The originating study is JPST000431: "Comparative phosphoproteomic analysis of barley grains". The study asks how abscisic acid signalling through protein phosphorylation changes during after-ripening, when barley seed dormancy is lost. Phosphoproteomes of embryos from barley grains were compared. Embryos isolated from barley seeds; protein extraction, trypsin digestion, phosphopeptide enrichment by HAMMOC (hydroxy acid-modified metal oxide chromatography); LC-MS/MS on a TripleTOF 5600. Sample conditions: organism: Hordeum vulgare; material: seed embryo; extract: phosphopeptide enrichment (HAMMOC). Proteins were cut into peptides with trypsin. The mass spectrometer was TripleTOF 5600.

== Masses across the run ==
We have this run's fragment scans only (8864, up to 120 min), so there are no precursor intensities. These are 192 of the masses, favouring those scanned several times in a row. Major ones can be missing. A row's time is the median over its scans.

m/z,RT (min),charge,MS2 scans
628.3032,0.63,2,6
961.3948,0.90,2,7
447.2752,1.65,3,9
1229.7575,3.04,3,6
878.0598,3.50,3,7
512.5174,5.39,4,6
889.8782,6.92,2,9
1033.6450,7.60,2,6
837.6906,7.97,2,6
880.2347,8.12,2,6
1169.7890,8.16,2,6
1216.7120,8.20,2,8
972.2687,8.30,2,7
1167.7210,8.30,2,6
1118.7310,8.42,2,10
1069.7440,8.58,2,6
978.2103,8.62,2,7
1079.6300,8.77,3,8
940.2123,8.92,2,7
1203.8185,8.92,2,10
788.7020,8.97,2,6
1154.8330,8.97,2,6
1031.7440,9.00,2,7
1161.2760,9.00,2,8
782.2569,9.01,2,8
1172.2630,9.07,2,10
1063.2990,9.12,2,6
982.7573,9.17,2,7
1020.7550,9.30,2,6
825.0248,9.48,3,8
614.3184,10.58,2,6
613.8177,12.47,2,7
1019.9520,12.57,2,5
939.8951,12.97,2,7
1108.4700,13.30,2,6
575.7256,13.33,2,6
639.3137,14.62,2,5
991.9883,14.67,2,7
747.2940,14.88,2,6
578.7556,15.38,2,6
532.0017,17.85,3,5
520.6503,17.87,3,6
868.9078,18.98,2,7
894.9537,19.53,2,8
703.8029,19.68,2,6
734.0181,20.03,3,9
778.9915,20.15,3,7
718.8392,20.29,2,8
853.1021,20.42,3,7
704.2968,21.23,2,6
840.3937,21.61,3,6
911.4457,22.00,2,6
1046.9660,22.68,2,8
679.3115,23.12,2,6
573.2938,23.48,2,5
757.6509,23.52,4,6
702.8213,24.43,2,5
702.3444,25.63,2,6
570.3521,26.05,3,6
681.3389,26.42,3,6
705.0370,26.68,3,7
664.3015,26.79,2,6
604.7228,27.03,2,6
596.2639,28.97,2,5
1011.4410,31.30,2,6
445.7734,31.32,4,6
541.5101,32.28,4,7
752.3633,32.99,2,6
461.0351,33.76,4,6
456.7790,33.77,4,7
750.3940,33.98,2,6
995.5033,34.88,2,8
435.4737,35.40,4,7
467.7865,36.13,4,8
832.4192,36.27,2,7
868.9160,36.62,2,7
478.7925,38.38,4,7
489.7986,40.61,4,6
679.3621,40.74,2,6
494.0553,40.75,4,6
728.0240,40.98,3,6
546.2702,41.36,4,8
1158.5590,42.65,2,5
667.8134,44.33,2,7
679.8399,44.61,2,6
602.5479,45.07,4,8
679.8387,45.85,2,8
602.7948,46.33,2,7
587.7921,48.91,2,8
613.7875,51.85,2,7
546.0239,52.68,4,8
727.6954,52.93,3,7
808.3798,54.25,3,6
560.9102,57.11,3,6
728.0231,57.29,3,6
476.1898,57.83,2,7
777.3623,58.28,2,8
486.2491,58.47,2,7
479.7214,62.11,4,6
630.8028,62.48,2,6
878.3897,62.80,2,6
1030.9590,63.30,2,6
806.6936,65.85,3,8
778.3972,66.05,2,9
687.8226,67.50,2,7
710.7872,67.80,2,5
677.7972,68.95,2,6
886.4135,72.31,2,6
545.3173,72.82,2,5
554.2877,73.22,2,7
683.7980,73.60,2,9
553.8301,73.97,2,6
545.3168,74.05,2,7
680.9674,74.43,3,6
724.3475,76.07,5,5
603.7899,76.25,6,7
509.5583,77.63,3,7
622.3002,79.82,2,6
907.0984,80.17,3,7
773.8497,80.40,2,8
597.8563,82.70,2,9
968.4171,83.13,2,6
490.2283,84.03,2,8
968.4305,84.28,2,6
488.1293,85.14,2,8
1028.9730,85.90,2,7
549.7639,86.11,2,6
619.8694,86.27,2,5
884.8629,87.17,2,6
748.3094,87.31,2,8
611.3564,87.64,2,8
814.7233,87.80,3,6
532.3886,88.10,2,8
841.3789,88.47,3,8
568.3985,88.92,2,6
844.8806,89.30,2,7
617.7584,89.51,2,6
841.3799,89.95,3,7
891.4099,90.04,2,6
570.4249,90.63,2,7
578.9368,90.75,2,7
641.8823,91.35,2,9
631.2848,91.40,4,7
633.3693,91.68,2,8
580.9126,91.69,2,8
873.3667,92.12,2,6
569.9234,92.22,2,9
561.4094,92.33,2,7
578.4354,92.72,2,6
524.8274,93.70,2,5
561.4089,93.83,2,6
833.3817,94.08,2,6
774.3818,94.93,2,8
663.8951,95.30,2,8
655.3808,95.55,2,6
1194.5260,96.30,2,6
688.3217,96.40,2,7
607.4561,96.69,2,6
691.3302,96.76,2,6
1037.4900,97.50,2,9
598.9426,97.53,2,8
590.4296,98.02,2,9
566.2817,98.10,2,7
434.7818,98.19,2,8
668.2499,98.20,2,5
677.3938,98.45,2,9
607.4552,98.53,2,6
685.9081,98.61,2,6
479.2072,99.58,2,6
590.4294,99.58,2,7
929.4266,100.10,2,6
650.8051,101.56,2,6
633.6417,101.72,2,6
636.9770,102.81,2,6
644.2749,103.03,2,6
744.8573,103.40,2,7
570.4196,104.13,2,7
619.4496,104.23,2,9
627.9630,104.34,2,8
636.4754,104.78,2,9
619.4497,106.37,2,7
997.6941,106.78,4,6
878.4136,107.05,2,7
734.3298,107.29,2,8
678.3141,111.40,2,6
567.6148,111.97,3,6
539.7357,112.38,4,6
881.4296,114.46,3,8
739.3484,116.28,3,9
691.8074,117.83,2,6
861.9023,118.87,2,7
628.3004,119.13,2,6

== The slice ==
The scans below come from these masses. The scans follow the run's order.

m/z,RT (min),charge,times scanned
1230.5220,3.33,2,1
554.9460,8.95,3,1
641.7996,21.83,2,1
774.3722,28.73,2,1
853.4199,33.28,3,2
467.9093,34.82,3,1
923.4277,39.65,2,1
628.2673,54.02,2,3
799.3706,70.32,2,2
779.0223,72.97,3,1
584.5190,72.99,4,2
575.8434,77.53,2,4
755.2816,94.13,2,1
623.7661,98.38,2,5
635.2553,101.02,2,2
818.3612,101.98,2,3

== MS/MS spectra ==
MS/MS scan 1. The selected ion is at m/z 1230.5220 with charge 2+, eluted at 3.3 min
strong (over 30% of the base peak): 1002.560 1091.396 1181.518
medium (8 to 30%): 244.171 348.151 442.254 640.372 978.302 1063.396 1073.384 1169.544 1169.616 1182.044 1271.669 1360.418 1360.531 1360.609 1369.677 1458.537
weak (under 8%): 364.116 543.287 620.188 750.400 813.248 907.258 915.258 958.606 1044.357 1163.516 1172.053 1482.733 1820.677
Assignments: 640.37 = y6; 1002.56 = y10; 1169.54 = y11; 1482.73 = y14; 978.30 = b9; 1091.40 = b10; 1820.68 = b17; 1271.67 = y13-H3PO4; 1073.38 = b10-H2O; 1181.52 = precursor-H3PO4++
Interpretation: SEESDDEDAIAES[+79.9663]PPPAPTPTPK
ID confidence: 60%
Competing matches: anything else (confidence 40%)

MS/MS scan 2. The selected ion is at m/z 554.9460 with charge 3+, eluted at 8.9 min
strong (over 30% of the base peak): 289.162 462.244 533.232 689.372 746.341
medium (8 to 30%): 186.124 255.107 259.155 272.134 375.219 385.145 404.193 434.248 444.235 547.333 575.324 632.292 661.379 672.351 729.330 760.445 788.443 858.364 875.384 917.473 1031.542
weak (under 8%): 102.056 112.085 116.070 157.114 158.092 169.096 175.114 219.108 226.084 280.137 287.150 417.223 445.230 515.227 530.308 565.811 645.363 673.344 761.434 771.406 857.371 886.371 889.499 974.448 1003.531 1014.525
Assignments: 289.16 = y2; 404.19 = y3; 533.23 = y4; 632.29 = y5; 746.34 = y6; 875.38 = y7; 974.45 = y8; 375.22 = b3; 462.24 = b4; 575.32 = b5; 689.37 = b6; 788.44 = b7; 917.47 = b8; 1031.54 = b9; 565.81 = b10++; 158.09 = y1-NH3; 272.13 = y2-NH3; 515.23 = y4-H2O; 729.33 = y6-NH3; 857.37 = y7-H2O; 858.36 = y7-NH3; 287.15 = b2-NH3; 444.24 = b4-H2O; 672.35 = b6-NH3; 771.41 = b7-NH3; 434.25 = a4; 547.33 = a5; 661.38 = a6; 760.45 = a7; 1003.53 = a9; 102.06 = imm. E; 112.09 = imm. R-NH3
Interpretation: RFASINVENVEDNR
ID confidence: 99%

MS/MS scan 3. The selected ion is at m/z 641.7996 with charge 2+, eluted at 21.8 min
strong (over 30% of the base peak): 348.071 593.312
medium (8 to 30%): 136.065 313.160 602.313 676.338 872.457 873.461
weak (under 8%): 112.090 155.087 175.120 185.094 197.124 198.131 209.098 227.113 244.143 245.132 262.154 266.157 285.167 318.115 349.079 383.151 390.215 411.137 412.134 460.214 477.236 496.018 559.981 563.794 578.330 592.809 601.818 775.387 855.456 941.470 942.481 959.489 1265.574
Assignments: 175.12 = y1; 262.15 = y2; 390.22 = y3; 477.24 = y4; 676.34 = y6; 872.46 = y8; 244.14 = b2; 411.14 = b3; 460.21 = y4-NH3; 941.47 = y9-H3PO4; 227.11 = b2-NH3; 313.16 = b3-H3PO4; 383.15 = a3; 592.81 = precursor-H3PO4++
Interpretation: SRS[+79.9663]PVAQSQSR
ID confidence: 95%

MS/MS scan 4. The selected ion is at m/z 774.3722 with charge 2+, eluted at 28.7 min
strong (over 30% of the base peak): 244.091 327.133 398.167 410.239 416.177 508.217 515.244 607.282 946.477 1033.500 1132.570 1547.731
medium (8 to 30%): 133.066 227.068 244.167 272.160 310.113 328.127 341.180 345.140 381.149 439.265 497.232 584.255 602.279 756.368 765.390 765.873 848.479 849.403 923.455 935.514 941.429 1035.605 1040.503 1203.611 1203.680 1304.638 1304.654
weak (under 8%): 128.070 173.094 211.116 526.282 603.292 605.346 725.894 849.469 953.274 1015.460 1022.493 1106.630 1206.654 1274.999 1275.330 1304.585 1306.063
Assignments: 244.17 = y2; 508.22 = y4; 607.28 = y5; 849.40 = y7; 946.48 = y8; 1033.50 = y9; 1132.57 = y10; 1203.61 = y11; 1304.65 = y12; 244.09 = b2; 345.14 = b3; 416.18 = b4; 515.24 = b5; 602.28 = b6; 1304.59 = b12; 410.24 = y4-H3PO4; 848.48 = y8-H3PO4; 935.51 = y9-H3PO4; 1206.65 = y12-H3PO4; 227.07 = b2-NH3; 327.13 = b3-H2O; 398.17 = b4-H2O; 497.23 = b5-H2O; 923.46 = b9-H2O; 765.87 = precursor-NH3++; 1547.73 = precursor; 173.09 = TA internal; 272.16 = TAV internal
Interpretation: DQTAVSPLEVPS[+79.9663]PK
ID confidence: 99%

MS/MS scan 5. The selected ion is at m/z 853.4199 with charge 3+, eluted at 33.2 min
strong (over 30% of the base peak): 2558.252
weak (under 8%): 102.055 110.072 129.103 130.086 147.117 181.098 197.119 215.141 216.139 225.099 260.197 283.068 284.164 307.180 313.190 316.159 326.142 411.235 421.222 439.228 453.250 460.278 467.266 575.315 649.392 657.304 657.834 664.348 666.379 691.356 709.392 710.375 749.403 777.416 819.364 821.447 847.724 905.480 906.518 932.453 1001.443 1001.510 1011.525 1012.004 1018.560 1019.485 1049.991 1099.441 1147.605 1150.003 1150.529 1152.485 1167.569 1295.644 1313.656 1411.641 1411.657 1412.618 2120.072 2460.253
Assignments: 260.20 = y2; 460.28 = y4; 819.36 = y7; 932.45 = y8; 1019.49 = y9; 1411.64 = y12; 1012.00 = y17++; 215.14 = b2; 439.23 = b4; 777.42 = b7; 905.48 = b8; 453.25 = b8++; 1018.56 = b9; 1147.61 = b10; 1411.66 = b12; 1049.99 = b18++; 129.10 = y1-H2O; 130.09 = y1-NH3; 1313.66 = y12-H3PO4; 1011.53 = y18-H3PO4++; 284.16 = b3-H2O; 421.22 = b4-H2O; 821.45 = b15-H3PO4++; 411.24 = a4; 102.06 = imm. E; 110.07 = imm. H
Interpretation: ITSHPLQQLEPS[+79.9663]KSIEDDAEIK
ID confidence: 90%
Competing matches: ITSHPLQQLEPSKS[+79.9663]IEDDAEIK (confidence 5%)
The doubt is over which residue is modified.

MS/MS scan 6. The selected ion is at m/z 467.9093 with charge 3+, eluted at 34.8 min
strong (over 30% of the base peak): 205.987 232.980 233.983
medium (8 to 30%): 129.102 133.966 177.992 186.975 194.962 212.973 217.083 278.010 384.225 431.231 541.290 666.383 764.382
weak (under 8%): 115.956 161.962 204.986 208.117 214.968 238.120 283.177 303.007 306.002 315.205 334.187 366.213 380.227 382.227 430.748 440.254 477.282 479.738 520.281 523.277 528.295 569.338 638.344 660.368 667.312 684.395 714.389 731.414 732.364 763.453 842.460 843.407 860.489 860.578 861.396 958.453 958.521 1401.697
Assignments: 315.21 = y3; 667.31 = y6; 764.38 = y7; 958.45 = y9; 479.74 = y9++; 217.08 = b2; 541.29 = b5; 638.34 = b6; 129.10 = y1-H2O; 384.23 = y4-H3PO4; 569.34 = y6-H3PO4; 666.38 = y7-H3PO4; 763.45 = y8-H3PO4; 843.41 = y8-H2O; 382.23 = y8-H3PO4++; 860.49 = y9-H3PO4; 430.75 = y9-H3PO4++; 523.28 = b5-H2O; 1401.70 = precursor
Interpretation: TDVKPPPGKS[+79.9663]PAK
ID confidence: 99%

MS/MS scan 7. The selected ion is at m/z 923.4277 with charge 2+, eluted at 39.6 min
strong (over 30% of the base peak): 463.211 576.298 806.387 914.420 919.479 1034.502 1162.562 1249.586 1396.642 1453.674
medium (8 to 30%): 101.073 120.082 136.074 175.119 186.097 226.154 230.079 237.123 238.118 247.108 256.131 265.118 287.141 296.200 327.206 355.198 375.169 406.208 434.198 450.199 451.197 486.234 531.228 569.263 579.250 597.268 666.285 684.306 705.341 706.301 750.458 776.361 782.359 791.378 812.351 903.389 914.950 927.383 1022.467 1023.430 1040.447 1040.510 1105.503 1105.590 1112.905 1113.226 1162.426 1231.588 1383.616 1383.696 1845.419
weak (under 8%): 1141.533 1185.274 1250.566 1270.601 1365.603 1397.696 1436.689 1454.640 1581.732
Assignments: 175.12 = y1; 463.21 = y3; 576.30 = y4; 705.34 = y5; 806.39 = y6; 919.48 = y7; 1034.50 = y8; 1162.56 = y10; 1249.59 = y11; 1396.64 = y12; 1453.67 = y13; 1581.73 = y14; 791.38 = y14++; 265.12 = b2; 450.20 = b4; 597.27 = b5; 684.31 = b6; 812.35 = b8; 927.38 = b9; 1141.53 = b11; 1383.62 = b13; 1231.59 = y11-H2O; 782.36 = y14-H2O++; 247.11 = b2-H2O; 375.17 = b3-H2O; 579.25 = b5-H2O; 666.29 = b6-H2O; 1022.47 = b10-H2O; 1023.43 = b10-NH3; 237.12 = a2; 914.42 = precursor-H2O++; 531.23 = EIC[+57.0215]Q internal; 120.08 = imm. F; 136.07 = imm. Y
Interpretation: YTQGFSGADITEIC[+57.0215]QR
ID confidence: 99%

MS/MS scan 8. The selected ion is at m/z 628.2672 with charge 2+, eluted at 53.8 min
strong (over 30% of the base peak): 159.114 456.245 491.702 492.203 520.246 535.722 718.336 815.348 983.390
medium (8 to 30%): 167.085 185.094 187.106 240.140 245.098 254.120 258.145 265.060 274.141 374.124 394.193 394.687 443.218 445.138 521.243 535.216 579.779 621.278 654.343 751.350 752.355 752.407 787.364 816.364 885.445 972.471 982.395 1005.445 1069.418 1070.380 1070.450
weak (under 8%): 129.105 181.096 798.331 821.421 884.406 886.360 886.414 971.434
Assignments: 520.25 = y4; 718.34 = y6; 982.40 = y8; 491.70 = y8++; 1069.42 = y9; 535.22 = y9++; 187.11 = b2; 274.14 = b3; 258.15 = y2-H2O; 456.25 = y4-CH4SO; 654.34 = y6-CH4SO; 787.36 = y7-H3PO4; 394.19 = y7-H3PO4++; 884.41 = y8-H3PO4; 971.43 = y9-H3PO4; 815.35 = b8-H2O; 159.11 = a2; 185.09 = SP internal; 265.06 = PS[+79.9663] internal
Interpretation: SVSPS[+79.9663]PTPM[+15.9949]EK
ID confidence: 98%

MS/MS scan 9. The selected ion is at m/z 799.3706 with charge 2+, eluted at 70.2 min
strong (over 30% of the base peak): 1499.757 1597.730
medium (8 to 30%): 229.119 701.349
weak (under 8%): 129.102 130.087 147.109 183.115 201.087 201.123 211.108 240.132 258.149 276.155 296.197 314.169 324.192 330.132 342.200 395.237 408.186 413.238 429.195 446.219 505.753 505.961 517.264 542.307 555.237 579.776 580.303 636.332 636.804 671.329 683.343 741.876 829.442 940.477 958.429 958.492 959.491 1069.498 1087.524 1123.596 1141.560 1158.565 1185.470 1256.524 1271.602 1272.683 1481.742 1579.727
Assignments: 276.16 = y2; 1256.52 = y11; 229.12 = b2; 342.20 = b3; 413.24 = b4; 671.33 = b6; 1141.56 = b11; 129.10 = y1-H2O; 130.09 = y1-NH3; 258.15 = y2-H2O; 446.22 = y4-H3PO4; 517.26 = y5-H3PO4; 701.35 = y7-H3PO4; 829.44 = y8-H3PO4; 958.49 = y9-H3PO4; 1087.52 = y10-H3PO4; 1158.57 = y11-H3PO4; 579.78 = y11-H3PO4++; 636.33 = y12-H3PO4++; 211.11 = b2-H2O; 324.19 = b3-H2O; 201.12 = a2; 1597.73 = precursor; 314.17 = IAE internal
Interpretation: EVIAEEKPSAST[+79.9663]EK
ID confidence: 50%
Competing matches: EVIAEEKPSAS[+79.9663]TEK (confidence 35%); EVIAEEKPS[+79.9663]ASTEK (confidence 10%)
The doubt is over which residue is modified.

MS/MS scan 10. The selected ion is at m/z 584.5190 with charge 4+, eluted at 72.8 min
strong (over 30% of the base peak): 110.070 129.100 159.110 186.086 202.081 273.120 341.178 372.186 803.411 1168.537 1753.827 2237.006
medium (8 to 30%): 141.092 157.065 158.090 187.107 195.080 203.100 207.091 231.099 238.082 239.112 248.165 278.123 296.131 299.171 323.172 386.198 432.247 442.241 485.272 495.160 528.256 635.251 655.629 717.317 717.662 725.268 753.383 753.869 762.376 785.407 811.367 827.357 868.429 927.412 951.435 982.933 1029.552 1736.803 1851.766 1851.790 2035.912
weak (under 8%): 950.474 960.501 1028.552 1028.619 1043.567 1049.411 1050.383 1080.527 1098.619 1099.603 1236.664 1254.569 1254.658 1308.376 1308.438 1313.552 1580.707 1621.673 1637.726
Assignments: 248.17 = y2; 442.24 = y4; 803.41 = y7; 1028.55 = y9; 187.11 = b2; 372.19 = b4; 485.27 = b5; 785.41 = y7-H2O; 159.11 = a2; 273.12 = SNA internal; 299.17 = NAI internal; 110.07 = imm. H
Interpretation: VSNAITEGC[+57.0215]AHS[+79.9663]PKPTYGHTK
ID confidence: 80%
Competing matches: VSNAIT[+79.9663]EGC[+57.0215]AHSPKPTYGHTK (confidence 10%)
The doubt is over which residue is modified.

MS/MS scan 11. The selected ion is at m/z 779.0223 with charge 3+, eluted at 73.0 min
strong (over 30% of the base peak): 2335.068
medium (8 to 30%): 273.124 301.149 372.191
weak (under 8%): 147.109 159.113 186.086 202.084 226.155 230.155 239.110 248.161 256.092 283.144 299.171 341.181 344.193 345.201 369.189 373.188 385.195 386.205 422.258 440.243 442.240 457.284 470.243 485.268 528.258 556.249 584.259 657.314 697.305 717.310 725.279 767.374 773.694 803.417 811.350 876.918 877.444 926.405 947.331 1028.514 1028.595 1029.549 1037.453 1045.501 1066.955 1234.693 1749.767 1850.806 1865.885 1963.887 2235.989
Assignments: 248.16 = y2; 442.24 = y4; 803.42 = y7; 1749.77 = y15; 1850.81 = y16; 1963.89 = y17; 2235.99 = y20; 301.15 = b3; 372.19 = b4; 485.27 = b5; 230.16 = y2-H2O; 876.92 = y16-H3PO4++; 1865.89 = y17-H3PO4; 283.14 = b3-H2O; 159.11 = a2; 344.19 = a4; 2335.07 = precursor; 299.17 = NAI internal; 386.21 = SNAI internal
Interpretation: VSNAITEGC[+57.0215]AHS[+79.9663]PKPTYGHTK
ID confidence: 85%
Competing matches: anything else (confidence 15%)

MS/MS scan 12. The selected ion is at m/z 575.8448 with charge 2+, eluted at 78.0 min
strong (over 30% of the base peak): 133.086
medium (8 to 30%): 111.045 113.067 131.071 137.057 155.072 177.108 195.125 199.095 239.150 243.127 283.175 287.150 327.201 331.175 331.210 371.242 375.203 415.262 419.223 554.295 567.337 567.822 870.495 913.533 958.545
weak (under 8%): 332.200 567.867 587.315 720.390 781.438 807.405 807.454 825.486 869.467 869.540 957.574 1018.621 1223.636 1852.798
Assignments: 567.34 = y4; 327.20 = b4; 807.45 = y6-NH3; 958.55 = b9-H2O
Interpretation: AAAIEKVHRR
ID confidence: 60%
Competing matches: anything else (confidence 40%)

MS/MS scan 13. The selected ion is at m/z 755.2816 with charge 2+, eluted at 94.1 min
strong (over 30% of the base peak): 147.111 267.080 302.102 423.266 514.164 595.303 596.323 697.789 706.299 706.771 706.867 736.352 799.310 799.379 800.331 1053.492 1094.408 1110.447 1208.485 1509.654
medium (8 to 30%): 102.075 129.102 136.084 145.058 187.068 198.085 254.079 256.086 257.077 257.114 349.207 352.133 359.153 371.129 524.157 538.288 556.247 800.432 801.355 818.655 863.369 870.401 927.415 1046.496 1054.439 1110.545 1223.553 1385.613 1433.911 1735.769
Assignments: 147.11 = y1; 423.27 = y3; 538.29 = y4; 595.30 = y5; 799.38 = y7; 870.40 = y8; 927.42 = y9; 1094.41 = y10; 1208.49 = y12; 302.10 = b3; 129.10 = y1-H2O; 145.06 = a2; 706.30 = precursor-H3PO4++
Interpretation: DGEGGS[+79.9663]GAGM[+15.9949]GDYLK
ID confidence: 99%

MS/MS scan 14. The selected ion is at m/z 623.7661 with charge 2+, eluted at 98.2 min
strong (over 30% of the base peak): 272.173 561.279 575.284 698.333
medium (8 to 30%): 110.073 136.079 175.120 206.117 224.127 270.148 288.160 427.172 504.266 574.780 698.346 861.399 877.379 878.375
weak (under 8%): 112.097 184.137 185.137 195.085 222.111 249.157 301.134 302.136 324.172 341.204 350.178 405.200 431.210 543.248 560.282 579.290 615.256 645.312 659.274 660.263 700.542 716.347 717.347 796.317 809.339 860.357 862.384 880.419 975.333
Assignments: 175.12 = y1; 272.17 = y2; 796.32 = y6; 288.16 = b3; 504.27 = y4-H3PO4; 561.28 = y5-H3PO4; 698.33 = y6-H3PO4; 861.40 = y7-H3PO4; 431.21 = y7-H3PO4++; 270.15 = b3-H2O; 877.38 = b8-H3PO4; 574.78 = precursor-H3PO4++; 615.26 = precursor-NH3++; 195.09 = HG internal; 110.07 = imm. H; 136.08 = imm. Y
Interpretation: SSLYHGYS[+79.9663]PR
ID confidence: 99%

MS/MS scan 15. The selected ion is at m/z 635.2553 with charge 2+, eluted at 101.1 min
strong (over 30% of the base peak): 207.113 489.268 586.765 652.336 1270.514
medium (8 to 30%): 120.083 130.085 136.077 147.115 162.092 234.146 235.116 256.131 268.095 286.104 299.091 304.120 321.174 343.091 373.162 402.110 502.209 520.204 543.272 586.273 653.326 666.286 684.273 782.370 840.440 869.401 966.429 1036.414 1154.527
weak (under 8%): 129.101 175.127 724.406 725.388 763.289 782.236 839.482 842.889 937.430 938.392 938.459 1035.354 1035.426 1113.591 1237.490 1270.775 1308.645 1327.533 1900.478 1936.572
Assignments: 147.12 = y1; 234.15 = y2; 321.17 = y3; 489.27 = y5; 652.34 = y6; 1035.43 = y9; 402.11 = b3; 130.09 = y1-NH3; 937.43 = y9-H3PO4; 520.20 = b5-H3PO4; 938.39 = b9-H3PO4; 207.11 = a2; 586.27 = precursor-H3PO4++; 256.13 = PAS internal; 120.08 = imm. F; 136.08 = imm. Y
Interpretation: SFS[+79.9663]SEYPASSK
ID confidence: 75%
Competing matches: SFSS[+79.9663]EYPASSK (confidence 15%); S[+79.9663]FSSEYPASSK (confidence 10%)
The doubt is over which residue is modified.

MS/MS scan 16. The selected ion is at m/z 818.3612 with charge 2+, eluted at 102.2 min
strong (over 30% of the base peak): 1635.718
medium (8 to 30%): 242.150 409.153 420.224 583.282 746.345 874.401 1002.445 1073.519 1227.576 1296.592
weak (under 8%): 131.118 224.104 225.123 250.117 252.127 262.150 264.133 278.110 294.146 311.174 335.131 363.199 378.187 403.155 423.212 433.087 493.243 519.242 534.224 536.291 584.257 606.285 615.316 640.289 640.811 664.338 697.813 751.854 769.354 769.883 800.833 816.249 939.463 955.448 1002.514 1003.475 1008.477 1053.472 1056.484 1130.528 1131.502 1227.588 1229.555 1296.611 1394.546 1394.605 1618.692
Assignments: 262.15 = y2; 363.20 = y3; 420.22 = y4; 583.28 = y5; 746.35 = y6; 874.40 = y7; 1002.45 = y8; 1073.52 = y9; 1130.53 = y10; 1227.58 = y11; 242.15 = b2; 409.15 = b3; 1056.48 = y9-NH3; 1296.59 = y12-H3PO4; 225.12 = b2-NH3; 311.17 = b3-H3PO4; 536.29 = b6-H3PO4; 664.34 = b7-H3PO4; 955.45 = b9-H3PO4; 1635.72 = precursor
Interpretation: LQS[+79.9663]PGAQQYYGTSR
ID confidence: 99%

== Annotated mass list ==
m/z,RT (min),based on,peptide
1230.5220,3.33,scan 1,SEESDDEDAIAES[+79.9663]PPPAPTPTPK (uncertain)
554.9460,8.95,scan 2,RFASINVENVEDNR
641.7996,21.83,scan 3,SRS[+79.9663]PVAQSQSR
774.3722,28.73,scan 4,DQTAVSPLEVPS[+79.9663]PK
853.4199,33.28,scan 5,ITSHPLQQLEPS[+79.9663]KSIEDDAEIK (site uncertain)
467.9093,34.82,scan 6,TDVKPPPGKS[+79.9663]PAK
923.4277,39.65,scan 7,YTQGFSGADITEIC[+57.0215]QR
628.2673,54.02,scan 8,SVSPS[+79.9663]PTPM[+15.9949]EK
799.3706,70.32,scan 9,EVIAEEKPSAST[+79.9663]EK (site uncertain)
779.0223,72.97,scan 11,VSNAITEGC[+57.0215]AHS[+79.9663]PKPTYGHTK
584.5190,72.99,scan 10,VSNAITEGC[+57.0215]AHS[+79.9663]PKPTYGHTK (site uncertain)
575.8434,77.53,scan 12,AAAIEKVHRR (uncertain)
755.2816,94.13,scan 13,DGEGGS[+79.9663]GAGM[+15.9949]GDYLK
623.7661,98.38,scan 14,SSLYHGYS[+79.9663]PR
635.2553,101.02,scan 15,SFS[+79.9663]SEYPASSK (site uncertain)
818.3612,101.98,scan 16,LQS[+79.9663]PGAQQYYGTSR